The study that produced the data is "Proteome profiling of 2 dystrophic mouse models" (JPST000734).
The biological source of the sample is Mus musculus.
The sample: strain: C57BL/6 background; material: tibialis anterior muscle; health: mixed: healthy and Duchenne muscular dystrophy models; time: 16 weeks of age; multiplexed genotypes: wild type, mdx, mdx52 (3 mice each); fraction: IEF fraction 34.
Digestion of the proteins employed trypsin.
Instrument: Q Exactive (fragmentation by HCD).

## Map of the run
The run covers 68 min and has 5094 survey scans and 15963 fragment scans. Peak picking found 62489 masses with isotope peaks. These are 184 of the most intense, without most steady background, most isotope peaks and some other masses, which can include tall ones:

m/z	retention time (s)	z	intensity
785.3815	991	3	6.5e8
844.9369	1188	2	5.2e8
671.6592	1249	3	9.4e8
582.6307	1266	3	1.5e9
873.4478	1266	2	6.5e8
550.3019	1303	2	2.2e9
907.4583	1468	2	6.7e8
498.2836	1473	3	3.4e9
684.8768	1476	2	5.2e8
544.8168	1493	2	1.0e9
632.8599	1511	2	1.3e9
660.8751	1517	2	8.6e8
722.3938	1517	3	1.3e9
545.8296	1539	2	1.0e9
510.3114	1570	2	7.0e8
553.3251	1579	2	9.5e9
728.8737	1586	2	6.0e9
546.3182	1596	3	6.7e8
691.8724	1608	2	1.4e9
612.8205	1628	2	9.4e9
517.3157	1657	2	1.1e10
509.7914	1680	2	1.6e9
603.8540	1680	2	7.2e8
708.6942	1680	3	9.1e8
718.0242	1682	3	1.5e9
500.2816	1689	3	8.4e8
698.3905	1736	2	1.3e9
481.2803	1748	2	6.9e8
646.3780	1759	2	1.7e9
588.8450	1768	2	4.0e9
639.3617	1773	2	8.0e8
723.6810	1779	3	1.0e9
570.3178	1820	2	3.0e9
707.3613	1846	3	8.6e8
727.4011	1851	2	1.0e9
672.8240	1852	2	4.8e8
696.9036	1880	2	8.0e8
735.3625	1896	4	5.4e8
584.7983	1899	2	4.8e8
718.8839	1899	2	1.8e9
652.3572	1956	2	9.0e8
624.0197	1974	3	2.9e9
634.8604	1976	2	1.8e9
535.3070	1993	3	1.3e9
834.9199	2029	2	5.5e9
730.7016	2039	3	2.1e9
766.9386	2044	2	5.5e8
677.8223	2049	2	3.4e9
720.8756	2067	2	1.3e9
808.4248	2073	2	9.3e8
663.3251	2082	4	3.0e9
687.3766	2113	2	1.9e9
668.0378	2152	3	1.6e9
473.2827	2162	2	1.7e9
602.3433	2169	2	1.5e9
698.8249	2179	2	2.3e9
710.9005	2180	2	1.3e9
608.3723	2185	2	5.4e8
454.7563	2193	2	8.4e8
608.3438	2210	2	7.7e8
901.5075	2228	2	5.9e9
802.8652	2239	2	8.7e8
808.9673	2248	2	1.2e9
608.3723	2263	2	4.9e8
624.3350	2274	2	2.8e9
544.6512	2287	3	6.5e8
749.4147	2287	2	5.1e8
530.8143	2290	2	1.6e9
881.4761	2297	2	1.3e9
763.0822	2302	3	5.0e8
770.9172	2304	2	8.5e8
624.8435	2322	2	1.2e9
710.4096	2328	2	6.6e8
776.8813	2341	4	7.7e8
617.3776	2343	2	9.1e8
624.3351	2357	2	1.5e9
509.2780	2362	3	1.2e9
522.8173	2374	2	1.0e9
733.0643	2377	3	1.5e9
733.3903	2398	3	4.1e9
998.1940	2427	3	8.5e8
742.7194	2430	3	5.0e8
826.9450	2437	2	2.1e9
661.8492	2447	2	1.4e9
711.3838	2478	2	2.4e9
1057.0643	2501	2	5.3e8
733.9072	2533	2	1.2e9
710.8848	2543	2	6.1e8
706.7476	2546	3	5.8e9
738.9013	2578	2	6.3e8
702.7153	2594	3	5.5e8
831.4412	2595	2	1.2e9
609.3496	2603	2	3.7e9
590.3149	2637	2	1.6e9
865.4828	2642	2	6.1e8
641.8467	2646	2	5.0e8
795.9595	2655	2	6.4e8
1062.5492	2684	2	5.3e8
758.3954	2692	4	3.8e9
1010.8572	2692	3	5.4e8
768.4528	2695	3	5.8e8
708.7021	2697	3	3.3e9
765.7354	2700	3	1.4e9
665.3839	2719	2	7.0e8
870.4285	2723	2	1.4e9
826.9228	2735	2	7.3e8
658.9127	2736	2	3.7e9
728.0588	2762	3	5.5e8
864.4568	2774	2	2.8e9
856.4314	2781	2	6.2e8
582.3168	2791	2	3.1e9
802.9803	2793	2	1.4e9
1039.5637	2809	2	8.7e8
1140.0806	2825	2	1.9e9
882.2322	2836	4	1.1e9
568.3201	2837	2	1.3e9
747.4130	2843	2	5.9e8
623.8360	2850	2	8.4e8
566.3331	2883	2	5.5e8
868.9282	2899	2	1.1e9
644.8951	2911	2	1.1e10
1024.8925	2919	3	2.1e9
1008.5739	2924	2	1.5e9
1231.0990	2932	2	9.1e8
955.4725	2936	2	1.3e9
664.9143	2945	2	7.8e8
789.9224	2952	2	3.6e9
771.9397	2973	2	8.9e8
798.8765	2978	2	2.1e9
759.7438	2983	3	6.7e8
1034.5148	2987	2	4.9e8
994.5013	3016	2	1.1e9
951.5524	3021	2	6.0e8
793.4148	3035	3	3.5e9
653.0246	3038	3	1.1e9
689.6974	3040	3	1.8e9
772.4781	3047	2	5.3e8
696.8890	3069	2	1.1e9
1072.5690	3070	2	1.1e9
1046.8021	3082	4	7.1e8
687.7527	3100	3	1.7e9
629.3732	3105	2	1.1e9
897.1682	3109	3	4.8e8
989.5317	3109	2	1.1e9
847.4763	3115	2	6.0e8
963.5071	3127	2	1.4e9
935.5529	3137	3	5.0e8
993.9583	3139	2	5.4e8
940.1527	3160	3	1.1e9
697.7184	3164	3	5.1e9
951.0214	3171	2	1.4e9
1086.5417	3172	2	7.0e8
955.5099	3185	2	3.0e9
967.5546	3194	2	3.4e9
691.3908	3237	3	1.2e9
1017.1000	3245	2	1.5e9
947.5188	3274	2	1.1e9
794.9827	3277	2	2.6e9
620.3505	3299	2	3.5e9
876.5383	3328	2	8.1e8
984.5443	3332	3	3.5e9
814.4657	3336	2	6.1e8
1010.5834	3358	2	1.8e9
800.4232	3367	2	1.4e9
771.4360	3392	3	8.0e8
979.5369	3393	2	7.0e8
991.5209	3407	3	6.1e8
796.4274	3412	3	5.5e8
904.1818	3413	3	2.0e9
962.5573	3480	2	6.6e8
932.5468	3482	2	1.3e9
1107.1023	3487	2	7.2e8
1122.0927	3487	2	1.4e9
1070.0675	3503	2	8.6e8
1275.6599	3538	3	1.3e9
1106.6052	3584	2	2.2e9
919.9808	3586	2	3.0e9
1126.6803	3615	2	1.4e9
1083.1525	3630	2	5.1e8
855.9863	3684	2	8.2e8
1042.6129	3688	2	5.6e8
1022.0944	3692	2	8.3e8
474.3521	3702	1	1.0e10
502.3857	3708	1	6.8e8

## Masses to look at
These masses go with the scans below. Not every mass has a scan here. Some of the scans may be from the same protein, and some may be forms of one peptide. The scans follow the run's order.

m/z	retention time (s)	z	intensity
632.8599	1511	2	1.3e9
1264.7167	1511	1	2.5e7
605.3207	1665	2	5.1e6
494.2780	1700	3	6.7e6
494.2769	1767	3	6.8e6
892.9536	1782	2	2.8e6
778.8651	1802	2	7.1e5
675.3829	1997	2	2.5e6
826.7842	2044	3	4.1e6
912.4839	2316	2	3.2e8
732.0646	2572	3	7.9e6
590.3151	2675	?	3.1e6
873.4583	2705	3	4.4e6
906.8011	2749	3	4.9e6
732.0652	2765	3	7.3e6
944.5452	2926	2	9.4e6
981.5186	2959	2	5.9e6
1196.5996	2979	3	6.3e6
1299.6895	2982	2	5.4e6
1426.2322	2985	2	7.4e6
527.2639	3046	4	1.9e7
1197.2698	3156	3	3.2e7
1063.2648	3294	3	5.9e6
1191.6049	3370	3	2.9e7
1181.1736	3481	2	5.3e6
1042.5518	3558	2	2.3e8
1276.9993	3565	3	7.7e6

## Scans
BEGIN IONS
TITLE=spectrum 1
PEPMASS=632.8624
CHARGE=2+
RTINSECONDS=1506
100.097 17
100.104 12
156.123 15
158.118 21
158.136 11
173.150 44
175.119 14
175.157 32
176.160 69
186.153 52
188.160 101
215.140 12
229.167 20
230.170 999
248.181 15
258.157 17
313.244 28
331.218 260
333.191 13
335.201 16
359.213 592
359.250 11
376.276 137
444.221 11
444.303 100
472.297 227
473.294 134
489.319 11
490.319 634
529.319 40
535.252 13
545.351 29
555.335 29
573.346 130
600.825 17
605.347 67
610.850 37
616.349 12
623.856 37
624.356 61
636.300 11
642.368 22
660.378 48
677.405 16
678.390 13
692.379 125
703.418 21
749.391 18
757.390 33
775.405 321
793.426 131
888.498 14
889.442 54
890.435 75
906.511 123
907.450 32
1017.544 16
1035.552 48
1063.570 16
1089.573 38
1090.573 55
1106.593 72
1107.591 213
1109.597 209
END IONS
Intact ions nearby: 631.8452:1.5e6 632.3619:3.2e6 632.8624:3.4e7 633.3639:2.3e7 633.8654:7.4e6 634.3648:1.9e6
What it could be: {"(+229.16)-ELTSDNK(+229.16)": "99%"}
Protein: Titin (Ttn, A2ASS6)
Fragment ions:
376.28  y1
490.32  y2
605.35  y3
692.38  y4
793.43  y5
906.51  y6
359.21  b1
472.30  b2
573.35  b3
660.38  b4
775.41  b5
889.44  b6
359.25  y1-NH3
473.29  y2-NH3
888.50  y6-H2O
555.34  b3-H2O
642.37  b4-H2O
757.39  b5-H2O
331.22  a1
444.30  a2
545.35  a3
623.86  prec-H2O 2+
215.14  LT internal
230.17  cleaved tag

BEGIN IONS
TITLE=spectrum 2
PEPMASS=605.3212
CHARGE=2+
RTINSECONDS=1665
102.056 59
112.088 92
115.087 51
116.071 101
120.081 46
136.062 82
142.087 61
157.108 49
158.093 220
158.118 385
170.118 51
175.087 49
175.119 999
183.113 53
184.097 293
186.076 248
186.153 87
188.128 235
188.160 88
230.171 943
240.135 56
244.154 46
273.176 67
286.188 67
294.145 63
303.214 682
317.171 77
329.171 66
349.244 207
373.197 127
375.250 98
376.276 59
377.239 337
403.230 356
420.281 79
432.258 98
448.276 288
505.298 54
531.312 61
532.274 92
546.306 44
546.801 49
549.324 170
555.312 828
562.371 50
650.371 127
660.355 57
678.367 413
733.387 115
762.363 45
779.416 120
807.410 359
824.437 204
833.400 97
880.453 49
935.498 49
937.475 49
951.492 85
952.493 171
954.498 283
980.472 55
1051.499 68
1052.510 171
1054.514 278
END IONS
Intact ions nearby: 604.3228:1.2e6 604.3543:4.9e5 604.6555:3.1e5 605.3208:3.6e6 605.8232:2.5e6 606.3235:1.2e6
What it could be: {"(+229.16)-FATEEK(+100.02)R": "85%"}
Protein: Titin (Ttn, A2ASS6)
Fragment ions:
175.12  y1
403.23  y2
532.27  y3
762.36  y5
833.40  y6
377.24  b1
448.28  b2
549.32  b3
678.37  b4
807.41  b5
157.11  y1-H2O
158.09  y1-NH3
531.31  b3-H2O
660.36  b4-H2O
349.24  a1
420.28  a2
650.37  a4
779.42  a5
102.06  imm(E)
112.09  imm(R-NH3)
120.08  imm(F)
230.17  cleaved tag

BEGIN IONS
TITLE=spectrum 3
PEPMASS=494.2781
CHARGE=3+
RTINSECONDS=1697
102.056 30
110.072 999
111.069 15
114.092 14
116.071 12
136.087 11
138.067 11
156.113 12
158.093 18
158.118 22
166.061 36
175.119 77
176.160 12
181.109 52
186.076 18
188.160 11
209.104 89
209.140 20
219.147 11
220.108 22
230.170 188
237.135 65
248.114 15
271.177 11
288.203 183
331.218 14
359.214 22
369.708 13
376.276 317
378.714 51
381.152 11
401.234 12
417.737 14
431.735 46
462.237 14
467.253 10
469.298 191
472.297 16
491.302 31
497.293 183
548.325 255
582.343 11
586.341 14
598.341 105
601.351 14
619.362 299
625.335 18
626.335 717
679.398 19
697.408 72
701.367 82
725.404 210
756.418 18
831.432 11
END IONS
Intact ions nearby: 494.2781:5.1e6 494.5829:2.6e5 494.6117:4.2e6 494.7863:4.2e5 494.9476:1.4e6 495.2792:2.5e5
What it could be: {"(+229.16)-D(-18.01)GIEVHAGDK(+229.16)": "90%"}
Protein: Titin (Ttn, A2ASS6)
Fragment ions:
376.28  y1
491.30  y2
548.33  y3
619.36  y4
756.42  y5
378.71  y5 2+
497.29  b3
626.34  b4
725.40  b5
431.74  b6 2+
467.25  b7 2+
601.35  y4-H2O
369.71  y5-H2O 2+
469.30  a3
598.34  a4
697.41  a5
181.11  HA-CO internal
209.10  HA internal
209.14  VH-CO internal
237.14  VH internal
381.15  HAGD internal
102.06  imm(E)
110.07  imm(H)
230.17  cleaved tag

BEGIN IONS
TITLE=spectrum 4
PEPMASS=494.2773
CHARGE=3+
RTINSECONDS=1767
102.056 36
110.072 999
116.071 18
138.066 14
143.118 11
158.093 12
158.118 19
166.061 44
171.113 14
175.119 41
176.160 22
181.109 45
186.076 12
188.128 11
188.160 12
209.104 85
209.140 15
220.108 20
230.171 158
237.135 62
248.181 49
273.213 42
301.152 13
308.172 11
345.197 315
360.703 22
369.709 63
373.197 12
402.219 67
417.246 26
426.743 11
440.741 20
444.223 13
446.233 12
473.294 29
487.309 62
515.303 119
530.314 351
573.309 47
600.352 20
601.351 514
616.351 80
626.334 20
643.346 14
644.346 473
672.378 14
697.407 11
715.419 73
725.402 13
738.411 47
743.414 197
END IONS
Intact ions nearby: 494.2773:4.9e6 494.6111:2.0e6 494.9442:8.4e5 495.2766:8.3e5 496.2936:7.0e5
What it could be: {"(+229.16)-DGIEVHAGD(-18.01)K(+229.16)": "90%"}
Protein: Titin (Ttn, A2ASS6)
Fragment ions:
473.29  y2
530.31  y3
601.35  y4
738.41  y5
369.71  y5 2+
345.20  b1
402.22  b2
515.30  b3
644.35  b4
743.41  b5
440.74  b6 2+
360.70  y5-H2O 2+
626.33  b4-H2O
725.40  b5-H2O
487.31  a3
616.35  a4
715.42  a5
143.12  GI-CO internal
171.11  GI internal
181.11  HA-CO internal
209.10  HA internal
209.14  VH-CO internal
237.14  VH internal
308.17  VHA internal
102.06  imm(E)
110.07  imm(H)
230.17  cleaved tag

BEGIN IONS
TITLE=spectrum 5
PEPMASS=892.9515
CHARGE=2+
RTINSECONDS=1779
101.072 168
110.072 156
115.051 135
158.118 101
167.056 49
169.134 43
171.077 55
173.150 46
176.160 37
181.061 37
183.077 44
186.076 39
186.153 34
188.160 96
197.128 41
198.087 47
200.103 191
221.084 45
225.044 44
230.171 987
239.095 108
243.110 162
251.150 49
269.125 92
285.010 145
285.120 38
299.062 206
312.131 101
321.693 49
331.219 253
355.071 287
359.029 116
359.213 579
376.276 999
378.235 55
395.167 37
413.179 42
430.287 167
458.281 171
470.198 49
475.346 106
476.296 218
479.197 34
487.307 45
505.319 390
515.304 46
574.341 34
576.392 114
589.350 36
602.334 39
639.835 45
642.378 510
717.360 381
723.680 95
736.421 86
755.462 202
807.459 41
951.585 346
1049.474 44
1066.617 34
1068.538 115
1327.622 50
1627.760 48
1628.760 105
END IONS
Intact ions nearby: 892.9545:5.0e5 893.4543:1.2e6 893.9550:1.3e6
What it could be: {"(+229.16)-EVGSDTC(+57.02)AC(+57.02)TVK(+229.16)": "99%"}
Protein: Titin (Ttn, A2ASS6)
Fragment ions:
376.28  y1
475.35  y2
576.39  y3
736.42  y4
807.46  y5
1068.54  y7
1327.62  y10
359.21  b1
458.28  b2
515.30  b3
602.33  b4
717.36  b5
1049.47  b8
331.22  a1
430.29  a2
487.31  a3
574.34  a4
230.17  cleaved tag

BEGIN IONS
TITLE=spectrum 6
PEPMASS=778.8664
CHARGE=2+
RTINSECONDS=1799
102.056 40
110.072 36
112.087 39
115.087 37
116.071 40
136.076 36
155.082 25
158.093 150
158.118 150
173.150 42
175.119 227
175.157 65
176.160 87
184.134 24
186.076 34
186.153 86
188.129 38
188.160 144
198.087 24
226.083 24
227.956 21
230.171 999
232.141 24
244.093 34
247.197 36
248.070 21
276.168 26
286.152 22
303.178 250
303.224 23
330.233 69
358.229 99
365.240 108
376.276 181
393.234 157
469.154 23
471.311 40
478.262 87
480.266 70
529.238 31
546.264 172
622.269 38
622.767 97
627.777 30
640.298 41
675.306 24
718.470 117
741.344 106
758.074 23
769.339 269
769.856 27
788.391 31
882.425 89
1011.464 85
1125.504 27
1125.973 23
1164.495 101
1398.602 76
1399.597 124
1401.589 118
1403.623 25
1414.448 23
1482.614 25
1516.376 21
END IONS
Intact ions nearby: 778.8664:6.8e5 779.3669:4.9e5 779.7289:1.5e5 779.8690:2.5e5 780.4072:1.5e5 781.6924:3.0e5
What it could be: {"(+229.16)-YSC(+57.02)EIENEAGR": "99%"}
Protein: Titin (Ttn, A2ASS6)
Fragment ions:
175.12  y1
232.14  y2
303.18  y3
546.26  y5
675.31  y6
788.39  y7
1164.50  y10
393.23  b1
480.27  b2
640.30  b3
769.34  b4
882.43  b5
1011.46  b6
1125.50  b7
158.09  y1-NH3
286.15  y3-NH3
529.24  y5-NH3
365.24  a1
741.34  a4
769.86  prec-H2O 2+
102.06  imm(E)
112.09  imm(R-NH3)
136.08  imm(Y)
230.17  cleaved tag

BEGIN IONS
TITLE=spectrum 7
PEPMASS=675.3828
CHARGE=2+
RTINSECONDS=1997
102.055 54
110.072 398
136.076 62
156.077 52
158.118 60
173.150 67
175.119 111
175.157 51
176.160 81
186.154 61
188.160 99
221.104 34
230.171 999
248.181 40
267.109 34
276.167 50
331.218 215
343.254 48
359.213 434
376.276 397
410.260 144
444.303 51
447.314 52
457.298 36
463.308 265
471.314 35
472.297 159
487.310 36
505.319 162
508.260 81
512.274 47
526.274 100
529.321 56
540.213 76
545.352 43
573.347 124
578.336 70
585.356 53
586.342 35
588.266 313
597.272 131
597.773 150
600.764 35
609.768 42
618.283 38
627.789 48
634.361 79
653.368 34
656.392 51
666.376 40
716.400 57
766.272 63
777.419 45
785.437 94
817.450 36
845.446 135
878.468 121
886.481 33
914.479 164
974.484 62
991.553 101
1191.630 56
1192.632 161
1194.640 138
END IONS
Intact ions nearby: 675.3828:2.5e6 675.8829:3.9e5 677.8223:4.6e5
What it could be: {"(+229.16)-ELTE(+14.02)EEK(+229.16)": "90%"}
Protein: Titin (Ttn, A2ASS6) (or a close relative)
Fragment ions:
376.28  y1
505.32  y2
634.36  y3
777.42  y4
878.47  y5
991.55  y6
359.21  b1
472.30  b2
573.35  b3
716.40  b4
845.45  b5
974.48  b6
487.31  y2-H2O
331.22  a1
444.30  a2
545.35  a3
817.45  a5
666.38  prec-H2O 2+
102.06  imm(E)
230.17  cleaved tag

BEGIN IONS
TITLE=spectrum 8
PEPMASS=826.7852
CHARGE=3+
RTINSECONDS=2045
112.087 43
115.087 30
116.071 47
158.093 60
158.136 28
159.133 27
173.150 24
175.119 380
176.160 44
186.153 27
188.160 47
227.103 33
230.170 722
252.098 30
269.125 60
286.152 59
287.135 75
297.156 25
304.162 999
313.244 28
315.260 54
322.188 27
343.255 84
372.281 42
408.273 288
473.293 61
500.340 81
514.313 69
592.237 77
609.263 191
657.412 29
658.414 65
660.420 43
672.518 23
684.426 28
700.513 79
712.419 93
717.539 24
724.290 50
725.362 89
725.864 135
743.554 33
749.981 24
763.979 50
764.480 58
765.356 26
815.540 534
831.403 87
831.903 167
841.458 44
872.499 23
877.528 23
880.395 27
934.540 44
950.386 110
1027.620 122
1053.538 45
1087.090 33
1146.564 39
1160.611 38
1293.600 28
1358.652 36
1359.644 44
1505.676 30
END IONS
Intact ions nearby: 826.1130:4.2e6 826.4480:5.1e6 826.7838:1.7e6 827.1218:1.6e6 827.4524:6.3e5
What it could be: unknown

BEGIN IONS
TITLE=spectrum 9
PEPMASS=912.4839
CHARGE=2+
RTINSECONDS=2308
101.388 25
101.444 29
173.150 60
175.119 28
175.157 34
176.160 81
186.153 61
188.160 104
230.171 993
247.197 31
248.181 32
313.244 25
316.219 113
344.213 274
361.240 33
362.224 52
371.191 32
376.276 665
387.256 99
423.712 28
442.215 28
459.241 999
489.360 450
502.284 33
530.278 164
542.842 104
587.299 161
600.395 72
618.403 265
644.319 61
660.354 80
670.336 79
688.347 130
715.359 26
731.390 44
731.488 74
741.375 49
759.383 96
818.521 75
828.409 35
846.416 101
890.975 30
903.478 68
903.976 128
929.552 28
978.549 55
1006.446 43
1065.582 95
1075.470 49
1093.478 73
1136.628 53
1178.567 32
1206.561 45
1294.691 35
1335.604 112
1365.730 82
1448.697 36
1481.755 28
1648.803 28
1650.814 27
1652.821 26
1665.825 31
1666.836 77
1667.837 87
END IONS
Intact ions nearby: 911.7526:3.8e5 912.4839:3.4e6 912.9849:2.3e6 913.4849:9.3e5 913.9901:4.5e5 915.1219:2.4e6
What it could be: {"(+229.16)-NDAGTASC(+57.02)SIELK(+229.16)": "99%"}
Protein: Titin (Ttn, A2ASS6)
Fragment ions:
376.28  y1
489.36  y2
618.40  y3
731.49  y4
818.52  y5
978.55  y6
1065.58  y7
1136.63  y8
1294.69  y10
1365.73  y11
344.21  b1
459.24  b2
530.28  b3
587.30  b4
688.35  b5
759.38  b6
846.42  b7
1006.45  b8
1093.48  b9
1206.56  b10
1335.60  b11
1448.70  b12
600.40  y3-H2O
442.22  b2-NH3
670.34  b5-H2O
741.38  b6-H2O
828.41  b7-H2O
1075.47  b9-H2O
316.22  a1
502.28  a3
660.35  a5
731.39  a6
1178.57  a10
903.48  prec-H2O 2+
903.98  prec-NH3 2+
230.17  cleaved tag

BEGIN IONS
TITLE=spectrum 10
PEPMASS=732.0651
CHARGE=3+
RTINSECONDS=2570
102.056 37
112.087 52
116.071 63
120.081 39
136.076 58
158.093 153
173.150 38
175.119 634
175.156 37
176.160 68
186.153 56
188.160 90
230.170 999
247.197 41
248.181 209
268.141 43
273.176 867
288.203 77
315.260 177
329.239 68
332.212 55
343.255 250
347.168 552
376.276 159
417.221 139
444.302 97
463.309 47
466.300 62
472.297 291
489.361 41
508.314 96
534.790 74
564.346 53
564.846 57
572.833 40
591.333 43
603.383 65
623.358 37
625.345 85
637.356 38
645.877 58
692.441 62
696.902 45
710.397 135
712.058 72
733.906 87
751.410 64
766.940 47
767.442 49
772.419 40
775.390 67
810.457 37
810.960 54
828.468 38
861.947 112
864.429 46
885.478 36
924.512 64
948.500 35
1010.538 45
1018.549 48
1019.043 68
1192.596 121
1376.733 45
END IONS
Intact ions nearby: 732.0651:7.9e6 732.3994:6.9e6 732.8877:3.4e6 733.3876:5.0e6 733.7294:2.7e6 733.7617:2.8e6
What it could be: {"(+229.16)-LEPSNK(+229.16)YEISIDGDR": "99%"}
Protein: Titin (Ttn, A2ASS6)
Fragment ions:
175.12  y1
347.17  y3
775.39  y7
861.95  y13 2+
343.26  b1
472.30  b2
564.35  b6 2+
645.88  b7 2+
710.40  b8 2+
766.94  b9 2+
810.46  b10 2+
924.51  b12 2+
1010.54  b14 2+
158.09  y1-NH3
315.26  a1
444.30  a2
948.50  PSNK(+229.16)YE internal
102.06  imm(E)
112.09  imm(R-NH3)
136.08  imm(Y)
230.17  cleaved tag
564.85  b6 2+ iso1
767.44  b9 2+ iso1
810.96  b10 2+ iso1

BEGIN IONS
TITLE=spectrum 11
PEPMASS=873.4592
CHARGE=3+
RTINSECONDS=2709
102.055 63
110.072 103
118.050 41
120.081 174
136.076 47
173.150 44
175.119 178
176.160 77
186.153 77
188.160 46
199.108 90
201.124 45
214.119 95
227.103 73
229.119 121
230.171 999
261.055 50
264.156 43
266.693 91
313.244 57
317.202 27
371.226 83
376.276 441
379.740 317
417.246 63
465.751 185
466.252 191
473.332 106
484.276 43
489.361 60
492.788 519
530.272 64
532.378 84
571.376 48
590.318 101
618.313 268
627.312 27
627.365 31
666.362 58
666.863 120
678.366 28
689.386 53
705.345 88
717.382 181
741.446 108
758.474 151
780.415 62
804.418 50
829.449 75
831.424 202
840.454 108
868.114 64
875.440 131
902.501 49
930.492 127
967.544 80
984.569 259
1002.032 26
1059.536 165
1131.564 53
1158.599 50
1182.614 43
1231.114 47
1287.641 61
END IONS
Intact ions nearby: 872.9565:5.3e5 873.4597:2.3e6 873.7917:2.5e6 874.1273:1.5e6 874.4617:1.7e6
What it could be: {"(+229.16)-C(+57.02)K(+100.02)VNVEVEFAEPEPERK(+229.16)": "90%"}
Protein: Titin (Ttn, A2ASS6)
Fragment ions:
376.28  y1
532.38  y2
266.69  y2 2+
758.47  y4
379.74  y4 2+
984.57  y6
492.79  y6 2+
666.36  y9 2+
780.42  y11 2+
618.31  b2
717.38  b3
831.42  b4
930.49  b5
465.75  b5 2+
1059.54  b6
530.27  b6 2+
1158.60  b7
1287.64  b8
741.45  y4-NH3
371.23  y4-NH3 2+
967.54  y6-NH3
484.28  y6-NH3 2+
590.32  a2
689.39  a3
902.50  a5
199.11  EP-CO internal
201.12  VE-CO internal
214.12  VN internal
227.10  EP internal
229.12  VE internal
102.06  imm(E)
120.08  imm(F)
230.17  cleaved tag
466.25  b5 2+ iso1

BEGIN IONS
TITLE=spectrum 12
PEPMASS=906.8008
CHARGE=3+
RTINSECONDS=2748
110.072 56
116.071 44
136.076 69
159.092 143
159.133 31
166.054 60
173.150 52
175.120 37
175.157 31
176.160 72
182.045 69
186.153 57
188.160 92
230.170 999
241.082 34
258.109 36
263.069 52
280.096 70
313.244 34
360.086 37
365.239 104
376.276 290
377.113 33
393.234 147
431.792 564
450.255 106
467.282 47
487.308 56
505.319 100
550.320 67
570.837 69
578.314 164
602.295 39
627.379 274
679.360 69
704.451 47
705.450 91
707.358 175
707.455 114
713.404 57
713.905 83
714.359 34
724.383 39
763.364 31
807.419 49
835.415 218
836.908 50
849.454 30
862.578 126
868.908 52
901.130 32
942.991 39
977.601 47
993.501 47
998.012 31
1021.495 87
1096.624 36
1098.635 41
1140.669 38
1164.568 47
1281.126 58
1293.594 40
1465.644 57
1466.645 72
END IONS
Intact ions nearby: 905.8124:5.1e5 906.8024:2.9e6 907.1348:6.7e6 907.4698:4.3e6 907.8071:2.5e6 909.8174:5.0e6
What it could be: {"(+229.16)-YGQEQWE(+14.02)EGDLYDK(+229.16)EK(+229.16)": "70%", "(+229.16)-YGQEQWEE(+14.02)GDLYDK(+229.16)EK(+229.16)": "15%"}
Protein: Titin (Ttn, A2ASS6)
Fragment ions for the first candidate:
376.28  y1
505.32  y2
862.58  y3
431.79  y3 2+
977.60  y4
1140.67  y5
570.84  y5 2+
627.38  y6 2+
713.40  y8 2+
849.45  y10 2+
393.23  b1
450.26  b2
578.31  b3
707.36  b4
835.42  b5
1021.50  b6
1293.59  b8
1465.64  b10
487.31  y2-H2O
998.01  y12-NH3 2+
365.24  a1
550.32  a3
679.36  a4
807.42  a5
993.50  a6
901.13  prec-NH3 3+
258.11  QE internal
136.08  imm(Y)
159.09  imm(W)
230.17  cleaved tag
713.91  y8 2+ iso1
1466.65  b10 iso1

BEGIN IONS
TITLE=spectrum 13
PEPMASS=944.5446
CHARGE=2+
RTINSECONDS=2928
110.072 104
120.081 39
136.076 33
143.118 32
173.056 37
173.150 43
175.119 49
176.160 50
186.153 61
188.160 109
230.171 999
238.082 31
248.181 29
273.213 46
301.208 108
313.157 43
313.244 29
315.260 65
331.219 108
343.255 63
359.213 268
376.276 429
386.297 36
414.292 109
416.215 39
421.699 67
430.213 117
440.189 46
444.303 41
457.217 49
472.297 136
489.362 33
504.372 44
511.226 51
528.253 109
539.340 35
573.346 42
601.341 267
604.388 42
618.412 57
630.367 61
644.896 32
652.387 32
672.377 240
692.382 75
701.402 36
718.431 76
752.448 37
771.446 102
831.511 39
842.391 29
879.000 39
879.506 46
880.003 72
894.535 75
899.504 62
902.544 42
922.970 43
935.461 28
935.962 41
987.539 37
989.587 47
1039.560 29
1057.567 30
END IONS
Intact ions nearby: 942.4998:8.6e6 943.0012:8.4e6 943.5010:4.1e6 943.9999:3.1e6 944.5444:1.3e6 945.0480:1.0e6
What it could be: {"(+229.16)-ELEAVQSAINK(+100.02)K(+229.16)": "90%"}
Protein: Titin (Ttn, A2ASS6)
Fragment ions:
376.28  y1
604.39  y2
718.43  y3
831.51  y4
902.54  y5
989.59  y6
359.21  b1
472.30  b2
601.34  b3
672.38  b4
771.45  b5
899.50  b6
1057.57  b8
701.40  y3-NH3
1039.56  b8-H2O
331.22  a1
444.30  a2
573.35  a3
230.17  cleaved tag

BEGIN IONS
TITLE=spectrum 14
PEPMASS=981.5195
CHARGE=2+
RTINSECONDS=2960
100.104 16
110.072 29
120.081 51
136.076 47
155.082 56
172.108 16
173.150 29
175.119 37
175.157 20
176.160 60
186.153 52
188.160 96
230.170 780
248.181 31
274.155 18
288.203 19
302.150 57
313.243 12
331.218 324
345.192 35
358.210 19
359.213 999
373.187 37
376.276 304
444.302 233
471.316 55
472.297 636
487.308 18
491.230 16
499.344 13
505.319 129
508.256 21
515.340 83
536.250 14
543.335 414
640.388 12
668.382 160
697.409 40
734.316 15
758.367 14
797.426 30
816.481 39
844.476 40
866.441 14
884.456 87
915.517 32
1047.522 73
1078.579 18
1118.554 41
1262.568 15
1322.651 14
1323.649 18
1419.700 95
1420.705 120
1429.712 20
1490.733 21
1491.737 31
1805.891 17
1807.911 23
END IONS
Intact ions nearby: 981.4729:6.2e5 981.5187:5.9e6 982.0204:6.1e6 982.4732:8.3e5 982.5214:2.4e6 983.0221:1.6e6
What it could be: {"(+229.16)-EIAPGFAYSEYEK(+229.16)": "99%"}
Protein: Titin (Ttn, A2ASS6)
Fragment ions:
376.28  y1
505.32  y2
668.38  y3
797.43  y4
884.46  y5
1047.52  y6
1118.55  y7
1322.65  y9
1419.70  y10
1490.73  y11
359.21  b1
472.30  b2
543.34  b3
640.39  b4
697.41  b5
844.48  b6
915.52  b7
1078.58  b8
487.31  y2-H2O
866.44  y5-H2O
331.22  a1
444.30  a2
515.34  a3
816.48  a6
155.08  PG internal
302.15  PGF internal
373.19  APGF internal
536.25  PGFAY internal
120.08  imm(F)
136.08  imm(Y)
230.17  cleaved tag
1323.65  y9 iso1
1420.71  y10 iso1
1491.74  y11 iso1

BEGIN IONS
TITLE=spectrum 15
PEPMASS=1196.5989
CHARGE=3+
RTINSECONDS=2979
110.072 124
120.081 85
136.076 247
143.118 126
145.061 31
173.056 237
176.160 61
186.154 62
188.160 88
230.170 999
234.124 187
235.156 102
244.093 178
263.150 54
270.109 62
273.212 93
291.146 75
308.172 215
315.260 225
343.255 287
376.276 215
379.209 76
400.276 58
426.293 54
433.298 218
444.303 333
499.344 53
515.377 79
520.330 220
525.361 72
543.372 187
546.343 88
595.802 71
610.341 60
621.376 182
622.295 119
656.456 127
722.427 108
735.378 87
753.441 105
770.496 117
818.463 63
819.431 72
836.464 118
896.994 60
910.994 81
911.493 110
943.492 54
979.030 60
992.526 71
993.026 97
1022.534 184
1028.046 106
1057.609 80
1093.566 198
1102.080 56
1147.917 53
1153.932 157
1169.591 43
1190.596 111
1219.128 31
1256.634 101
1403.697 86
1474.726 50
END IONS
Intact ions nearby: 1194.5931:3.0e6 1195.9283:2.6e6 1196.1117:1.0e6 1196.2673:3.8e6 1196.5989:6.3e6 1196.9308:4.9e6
What it could be: {"(+229.16)-LTVLNM(+15.99)MK(+229.16)DDEGEYAFYAGENTTSGK(+229.16)": "55%", "(+229.16)-LTVLNMM(+15.99)K(+229.16)DDEGEYAFYAGENTTSGK(+229.16)": "45%"}
Protein: Titin (Ttn, A2ASS6)
Fragment ions for the first candidate:
376.28  y1
433.30  y2
520.33  y3
621.38  y4
722.43  y5
836.46  y6
1022.53  y8
1093.57  y9
1256.63  y10
1403.70  y11
1474.73  y12
343.26  b1
444.30  b2
543.37  b3
656.46  b4
770.50  b5
818.46  y6-H2O
426.29  b2-H2O
525.36  b3-H2O
315.26  a1
515.38  a3
1190.60  prec-H2O 3+
145.06  SG internal
244.09  EN internal
120.08  imm(F)
136.08  imm(Y)
230.17  cleaved tag

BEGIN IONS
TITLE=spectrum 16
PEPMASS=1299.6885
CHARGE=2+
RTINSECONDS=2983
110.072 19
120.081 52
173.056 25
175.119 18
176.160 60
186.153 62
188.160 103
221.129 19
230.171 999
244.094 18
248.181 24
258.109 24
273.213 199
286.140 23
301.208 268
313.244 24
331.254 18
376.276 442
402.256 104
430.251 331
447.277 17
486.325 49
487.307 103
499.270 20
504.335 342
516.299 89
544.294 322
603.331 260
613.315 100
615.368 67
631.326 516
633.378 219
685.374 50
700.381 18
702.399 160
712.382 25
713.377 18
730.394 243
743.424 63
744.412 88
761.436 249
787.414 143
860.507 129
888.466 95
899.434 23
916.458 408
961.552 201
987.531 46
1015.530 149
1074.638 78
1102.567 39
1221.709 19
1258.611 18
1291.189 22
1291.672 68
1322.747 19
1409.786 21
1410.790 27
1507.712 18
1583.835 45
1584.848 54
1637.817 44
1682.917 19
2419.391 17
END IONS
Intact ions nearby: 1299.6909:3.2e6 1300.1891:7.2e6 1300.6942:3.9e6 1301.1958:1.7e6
What it could be: {"(+229.16)-AENSVGEVSSSTFLTVQEQK(+229.16)": "99%"}
Protein: Titin (Ttn, A2ASS6)
Fragment ions:
376.28  y1
504.34  y2
633.38  y3
761.44  y4
860.51  y5
961.55  y6
1074.64  y7
1221.71  y8
1322.75  y9
1409.79  y10
1682.92  y13
301.21  b1
430.25  b2
544.29  b3
631.33  b4
730.39  b5
787.41  b6
916.46  b7
1015.53  b8
1102.57  b9
1637.82  b14
486.33  y2-H2O
487.31  y2-NH3
615.37  y3-H2O
743.42  y4-H2O
744.41  y4-NH3
613.32  b4-H2O
712.38  b5-H2O
899.43  b7-NH3
1258.61  b11-H2O
1507.71  b13-NH3
273.21  a1
402.26  a2
516.30  a3
603.33  a4
702.40  a5
888.47  a7
987.53  a8
244.09  EN internal
258.11  QE internal
286.14  VGE internal
120.08  imm(F)
230.17  cleaved tag
1410.79  y10 iso1

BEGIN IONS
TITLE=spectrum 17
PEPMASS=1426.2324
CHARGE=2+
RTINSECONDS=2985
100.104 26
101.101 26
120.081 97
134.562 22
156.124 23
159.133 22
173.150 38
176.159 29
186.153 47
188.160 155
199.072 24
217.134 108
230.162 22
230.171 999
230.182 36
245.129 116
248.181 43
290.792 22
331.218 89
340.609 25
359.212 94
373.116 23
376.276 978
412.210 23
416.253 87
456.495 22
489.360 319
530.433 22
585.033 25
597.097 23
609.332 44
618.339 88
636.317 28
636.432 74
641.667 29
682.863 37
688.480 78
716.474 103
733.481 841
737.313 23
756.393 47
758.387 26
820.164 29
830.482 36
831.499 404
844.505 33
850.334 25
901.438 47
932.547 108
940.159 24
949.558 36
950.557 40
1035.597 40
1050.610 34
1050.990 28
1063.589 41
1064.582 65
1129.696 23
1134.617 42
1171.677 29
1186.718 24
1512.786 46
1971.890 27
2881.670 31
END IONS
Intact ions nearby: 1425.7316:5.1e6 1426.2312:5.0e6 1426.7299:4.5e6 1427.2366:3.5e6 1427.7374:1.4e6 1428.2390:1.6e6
What it could be: {"(+229.16)-EK(+229.16)DTMATFEC(+57.02)ETSEPFIK(+229.16) with an M+1 precursor": "99%"}
Protein: Titin (Ttn, A2ASS6)
Fragment ions:
376.28  y1
489.36  y2
636.43  y3
733.48  y4
949.56  y6
1050.61  y7
359.21  b1
716.47  b2
831.50  b3
932.55  b4
1063.59  b5
1134.62  b6
756.39  b9 2+
1050.99  b14-NH3 2+
331.22  a1
688.48  a2
1035.60  a5
217.13  PF-CO internal
245.13  PF internal
120.08  imm(F)
230.17  cleaved tag
950.56  y6 iso1

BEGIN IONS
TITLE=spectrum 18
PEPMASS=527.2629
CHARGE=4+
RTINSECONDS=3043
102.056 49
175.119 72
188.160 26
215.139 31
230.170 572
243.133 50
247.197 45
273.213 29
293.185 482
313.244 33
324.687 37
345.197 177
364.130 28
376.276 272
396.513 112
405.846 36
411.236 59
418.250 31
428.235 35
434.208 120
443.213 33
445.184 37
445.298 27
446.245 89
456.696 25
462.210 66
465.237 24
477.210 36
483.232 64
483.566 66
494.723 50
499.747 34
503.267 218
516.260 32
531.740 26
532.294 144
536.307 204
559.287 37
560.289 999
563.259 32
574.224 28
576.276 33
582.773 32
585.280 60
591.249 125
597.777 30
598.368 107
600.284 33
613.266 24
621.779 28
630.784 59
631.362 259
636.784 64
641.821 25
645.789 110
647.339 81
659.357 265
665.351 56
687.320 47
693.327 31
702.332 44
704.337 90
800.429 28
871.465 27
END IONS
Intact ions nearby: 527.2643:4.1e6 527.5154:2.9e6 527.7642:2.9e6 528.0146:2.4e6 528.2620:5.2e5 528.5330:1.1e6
What it could be: {"(+229.16)-DTGGVLGTSC(+57.02)ILEC(+57.02)K(+229.16) with a calcium ion in place of two protons (+37.947 Da) (unlocalised)": "90%"}
Protein: Titin (Ttn, A2ASS6)
Fragment ions:
376.28  y1
536.31  y2
465.24  y5 2+
345.20  b1
446.25  b2
503.27  b3
560.29  b4
659.36  b5
630.78  y8-NH3 2+
428.24  b2-H2O
418.25  a2
532.29  a4
631.36  a5
230.17  cleaved tag

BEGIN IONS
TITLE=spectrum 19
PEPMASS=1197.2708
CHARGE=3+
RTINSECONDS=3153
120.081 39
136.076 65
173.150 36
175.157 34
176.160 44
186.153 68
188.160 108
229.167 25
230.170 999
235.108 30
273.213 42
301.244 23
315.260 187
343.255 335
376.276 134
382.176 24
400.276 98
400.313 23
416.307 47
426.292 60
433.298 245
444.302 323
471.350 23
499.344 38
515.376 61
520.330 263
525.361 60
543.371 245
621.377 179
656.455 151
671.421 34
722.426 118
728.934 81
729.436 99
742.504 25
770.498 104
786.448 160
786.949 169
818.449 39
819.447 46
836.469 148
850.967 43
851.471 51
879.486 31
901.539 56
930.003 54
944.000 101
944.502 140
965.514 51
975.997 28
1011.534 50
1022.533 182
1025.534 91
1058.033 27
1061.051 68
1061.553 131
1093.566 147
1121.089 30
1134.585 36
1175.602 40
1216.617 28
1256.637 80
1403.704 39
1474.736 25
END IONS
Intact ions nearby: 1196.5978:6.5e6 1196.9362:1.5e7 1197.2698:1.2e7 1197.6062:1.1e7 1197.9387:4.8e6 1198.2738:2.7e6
What it could be: {"(+229.16)-LTVLNMM(+15.99)K(+229.16)DDEGEYAFYAGENTTSGK(+229.16) with an M+2 precursor": "95%"}
Protein: Titin (Ttn, A2ASS6)
Fragment ions:
376.28  y1
433.30  y2
520.33  y3
621.38  y4
722.43  y5
836.47  y6
965.51  y7
1022.53  y8
1093.57  y9
1256.64  y10
1403.70  y11
1474.74  y12
343.26  b1
444.30  b2
543.37  b3
656.46  b4
770.50  b5
901.54  b6
818.45  b10 2+
976.00  b13 2+
819.45  y6-NH3
426.29  b2-H2O
525.36  b3-H2O
315.26  a1
416.31  a2
515.38  a3
742.50  a5
235.11  YA internal
382.18  YAF internal
120.08  imm(F)
136.08  imm(Y)
230.17  cleaved tag

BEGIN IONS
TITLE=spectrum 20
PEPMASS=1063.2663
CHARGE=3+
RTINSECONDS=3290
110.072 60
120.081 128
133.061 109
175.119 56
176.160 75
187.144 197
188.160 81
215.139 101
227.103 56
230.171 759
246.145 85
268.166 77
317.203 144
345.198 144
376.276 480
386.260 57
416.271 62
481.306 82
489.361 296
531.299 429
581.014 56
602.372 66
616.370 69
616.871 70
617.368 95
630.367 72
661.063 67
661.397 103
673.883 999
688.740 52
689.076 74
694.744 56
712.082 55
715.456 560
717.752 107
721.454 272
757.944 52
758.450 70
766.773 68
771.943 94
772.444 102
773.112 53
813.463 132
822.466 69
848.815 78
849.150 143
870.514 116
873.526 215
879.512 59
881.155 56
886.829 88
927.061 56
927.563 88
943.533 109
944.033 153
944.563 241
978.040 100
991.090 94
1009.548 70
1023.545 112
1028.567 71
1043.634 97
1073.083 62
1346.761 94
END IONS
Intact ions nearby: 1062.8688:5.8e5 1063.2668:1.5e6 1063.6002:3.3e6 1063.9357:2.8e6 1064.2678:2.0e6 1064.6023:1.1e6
What it could be: {"(+229.16)-SVDVTE(+14.02)K(+229.16)DPVTLEC(+57.02)VVAGTPELK(+229.16)": "85%"}
Protein: Titin (Ttn, A2ASS6)
Fragment ions:
376.28  y1
489.36  y2
715.46  y4
873.53  y6
944.56  y7
1043.63  y8
317.20  b1
416.27  b2
531.30  b3
630.37  b4
616.37  b7 2+
1346.76  b8
673.88  b8 2+
771.94  b10 2+
822.47  b11 2+
943.53  b13 2+
1023.55  b14 2+
1073.08  b15 2+
813.46  b11-H2O 2+
602.37  a4
187.14  TL-CO internal
215.14  TL internal
227.10  PE internal
230.17  cleaved tag
616.87  b7 2+ iso1
617.37  b7 2+ iso2
772.44  b10 2+ iso1
944.03  b13 2+ iso1

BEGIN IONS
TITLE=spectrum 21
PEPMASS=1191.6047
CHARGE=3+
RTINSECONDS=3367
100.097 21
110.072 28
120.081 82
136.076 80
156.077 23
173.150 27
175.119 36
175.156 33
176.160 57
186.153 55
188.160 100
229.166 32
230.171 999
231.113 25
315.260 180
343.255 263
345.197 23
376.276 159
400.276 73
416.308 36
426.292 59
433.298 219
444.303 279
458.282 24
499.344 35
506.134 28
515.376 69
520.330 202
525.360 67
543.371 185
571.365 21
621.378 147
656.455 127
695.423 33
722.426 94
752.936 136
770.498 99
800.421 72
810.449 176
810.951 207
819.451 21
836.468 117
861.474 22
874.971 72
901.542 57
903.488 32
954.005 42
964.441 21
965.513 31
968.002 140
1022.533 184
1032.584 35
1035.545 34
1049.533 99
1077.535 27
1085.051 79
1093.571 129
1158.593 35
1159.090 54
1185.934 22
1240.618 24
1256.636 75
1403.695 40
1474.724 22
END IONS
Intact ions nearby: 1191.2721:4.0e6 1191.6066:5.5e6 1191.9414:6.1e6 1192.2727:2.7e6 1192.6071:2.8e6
What it could be: {"(+229.16)-LTVLNMMK(+229.16)DDEGEYAFYAGENTTSGK(+229.16) with an M+1 precursor": "99%"}
Protein: Titin (Ttn, A2ASS6)
Fragment ions:
376.28  y1
433.30  y2
520.33  y3
621.38  y4
722.43  y5
836.47  y6
965.51  y7
1022.53  y8
1093.57  y9
1256.64  y10
1403.70  y11
343.26  b1
444.30  b2
543.37  b3
656.46  b4
770.50  b5
901.54  b6
1032.58  b7
695.42  b8 2+
752.94  b9 2+
810.45  b10 2+
874.97  b11 2+
903.49  b12 2+
968.00  b13 2+
1049.53  b14 2+
1085.05  b15 2+
1158.59  b16 2+
426.29  b2-H2O
525.36  b3-H2O
315.26  a1
416.31  a2
515.38  a3
120.08  imm(F)
136.08  imm(Y)
230.17  cleaved tag
810.95  b10 2+ iso1
1159.09  b16 2+ iso1

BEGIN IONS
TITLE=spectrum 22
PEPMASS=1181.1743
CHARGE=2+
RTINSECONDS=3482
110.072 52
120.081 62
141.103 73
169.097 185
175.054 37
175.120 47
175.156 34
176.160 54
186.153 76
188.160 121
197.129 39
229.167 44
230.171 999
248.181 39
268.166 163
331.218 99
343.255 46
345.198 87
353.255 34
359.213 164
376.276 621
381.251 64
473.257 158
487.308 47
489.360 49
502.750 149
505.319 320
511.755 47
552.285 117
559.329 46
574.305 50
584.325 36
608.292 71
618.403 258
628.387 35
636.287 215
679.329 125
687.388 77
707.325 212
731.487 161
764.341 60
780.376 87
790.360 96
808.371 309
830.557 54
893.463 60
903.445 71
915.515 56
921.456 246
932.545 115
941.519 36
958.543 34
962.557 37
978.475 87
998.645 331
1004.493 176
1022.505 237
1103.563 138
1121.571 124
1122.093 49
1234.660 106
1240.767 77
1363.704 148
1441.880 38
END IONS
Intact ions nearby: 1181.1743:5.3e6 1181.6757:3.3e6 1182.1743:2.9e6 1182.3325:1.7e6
What it could be: {"(+229.16)-ENM(+31.99)ATLTVLEPAVIIEK(+229.16)": "90%"}
Protein: Titin (Ttn, A2ASS6)
Fragment ions:
376.28  y1
505.32  y2
618.40  y3
731.49  y4
830.56  y5
998.65  y7
1240.77  y9
359.21  b1
473.26  b2
636.29  b3
707.33  b4
808.37  b5
921.46  b6
1022.51  b7
1121.57  b8
1234.66  b9
1363.70  b10
487.31  y2-H2O
790.36  b5-H2O
903.45  b6-H2O
1004.49  b7-H2O
1103.56  b8-H2O
331.22  a1
608.29  a3
679.33  a4
780.38  a5
893.46  a6
141.10  PA-CO internal
169.10  PA internal
268.17  PAV internal
381.25  PAVI internal
230.17  cleaved tag

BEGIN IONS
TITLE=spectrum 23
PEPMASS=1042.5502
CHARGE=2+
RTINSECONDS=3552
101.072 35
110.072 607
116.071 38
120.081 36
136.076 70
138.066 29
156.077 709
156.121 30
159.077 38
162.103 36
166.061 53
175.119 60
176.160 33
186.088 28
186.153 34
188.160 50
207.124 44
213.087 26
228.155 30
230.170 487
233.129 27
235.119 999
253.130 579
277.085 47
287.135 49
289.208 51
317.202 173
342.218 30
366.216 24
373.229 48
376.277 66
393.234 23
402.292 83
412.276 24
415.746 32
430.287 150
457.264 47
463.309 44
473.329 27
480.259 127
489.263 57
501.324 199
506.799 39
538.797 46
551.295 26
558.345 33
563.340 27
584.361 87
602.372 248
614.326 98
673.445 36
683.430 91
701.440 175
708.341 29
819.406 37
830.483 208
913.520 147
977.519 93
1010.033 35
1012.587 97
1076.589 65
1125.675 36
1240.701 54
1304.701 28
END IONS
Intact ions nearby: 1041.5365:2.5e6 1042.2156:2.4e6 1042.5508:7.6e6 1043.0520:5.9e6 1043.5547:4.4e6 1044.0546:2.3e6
What it could be: {"(+229.16)-SIATVEM(+15.99)VIDGATGQLPH": "99%"}
Protein: Titin (Ttn, A2ASS6)
Fragment ions:
156.08  y1
253.13  y2
366.22  y3
551.30  y5
317.20  b1
430.29  b2
501.32  b3
602.37  b4
701.44  b5
830.48  b6
977.52  b7
1076.59  b8
1304.70  b10
138.07  y1-H2O
235.12  y2-H2O
412.28  b2-H2O
584.36  b4-H2O
683.43  b5-H2O
913.52  b7-CH4SO
1012.59  b8-CH4SO
1125.68  b9-CH4SO
1240.70  b10-CH4SO
289.21  a1
402.29  a2
473.33  a3
673.45  a5
159.08  TG internal
186.09  GQ internal
277.09  EM(+15.99) internal
287.14  TGQ internal
101.07  imm(Q)
110.07  imm(H)
230.17  cleaved tag

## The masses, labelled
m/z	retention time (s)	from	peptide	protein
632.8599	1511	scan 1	(+229.16)-ELTSDNK(+229.16)	Ttn
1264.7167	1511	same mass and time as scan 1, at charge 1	(+229.16)-ELTSDNK(+229.16)	Ttn
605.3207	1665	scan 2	(+229.16)-FATEEK(+100.02)R	Ttn
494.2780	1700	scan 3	(+229.16)-D(-18.01)GIEVHAGDK(+229.16)	Ttn
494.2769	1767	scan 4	(+229.16)-DGIEVHAGD(-18.01)K(+229.16)	Ttn
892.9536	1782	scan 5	(+229.16)-EVGSDTC(+57.02)AC(+57.02)TVK(+229.16)	Ttn
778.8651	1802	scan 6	(+229.16)-YSC(+57.02)EIENEAGR	Ttn
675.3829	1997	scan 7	(+229.16)-ELTE(+14.02)EEK(+229.16)	Ttn (or a close relative)
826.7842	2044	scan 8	no label	-
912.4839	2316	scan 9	(+229.16)-NDAGTASC(+57.02)SIELK(+229.16)	Ttn
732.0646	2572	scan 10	(+229.16)-LEPSNK(+229.16)YEISIDGDR	Ttn
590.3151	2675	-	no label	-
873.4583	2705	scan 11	(+229.16)-C(+57.02)K(+100.02)VNVEVEFAEPEPERK(+229.16)	Ttn
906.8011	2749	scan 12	(+229.16)-YGQEQWE(+14.02)EGDLYDK(+229.16)EK(+229.16) (site uncertain)	Ttn
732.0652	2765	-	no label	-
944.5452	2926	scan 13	(+229.16)-ELEAVQSAINK(+100.02)K(+229.16)	Ttn
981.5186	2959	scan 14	(+229.16)-EIAPGFAYSEYEK(+229.16)	Ttn
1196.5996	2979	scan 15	(+229.16)-LTVLNM(+15.99)MK(+229.16)DDEGEYAFYAGENTTSGK(+229.16) (site uncertain)	Ttn
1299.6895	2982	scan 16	(+229.16)-AENSVGEVSSSTFLTVQEQK(+229.16)	Ttn
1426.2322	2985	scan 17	(+229.16)-EK(+229.16)DTMATFEC(+57.02)ETSEPFIK(+229.16) with an M+1 precursor	Ttn
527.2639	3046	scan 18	(+229.16)-DTGGVLGTSC(+57.02)ILEC(+57.02)K(+229.16) and a calcium ion in place of two protons (+37.947 Da), position not fixed by the fragments	Ttn
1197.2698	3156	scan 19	(+229.16)-LTVLNMM(+15.99)K(+229.16)DDEGEYAFYAGENTTSGK(+229.16) with an M+2 precursor	Ttn
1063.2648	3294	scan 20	(+229.16)-SVDVTE(+14.02)K(+229.16)DPVTLEC(+57.02)VVAGTPELK(+229.16)	Ttn
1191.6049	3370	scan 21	(+229.16)-LTVLNMMK(+229.16)DDEGEYAFYAGENTTSGK(+229.16) with an M+1 precursor	Ttn
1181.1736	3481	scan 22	(+229.16)-ENM(+31.99)ATLTVLEPAVIIEK(+229.16)	Ttn
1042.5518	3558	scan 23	(+229.16)-SIATVEM(+15.99)VIDGATGQLPH	Ttn
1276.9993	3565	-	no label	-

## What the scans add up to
- Scans 1, 2, 3, 4, 5, 6, 7, 9, 10, 11, 12, 13, 14, 15, 16, 17, 18, 19, 20, 21, 22 and 23: 19 peptides of Titin (Ttn, A2ASS6). These scans cover residues 233-250, 1051-1057, 1206-1218, 1649-1665, 1690-1705, 2050-2056, 2193-2210, 2216-2225, 2595-2620, 4537-4548, 5826-5838, 6037-6059, 6581-6597, 6696-6710, 6944-6954, 7423-7434, 8513-8519, 8923-8942 and 9585-9599 of its 35213 residues. 1 of the peptides could also come from a close relative.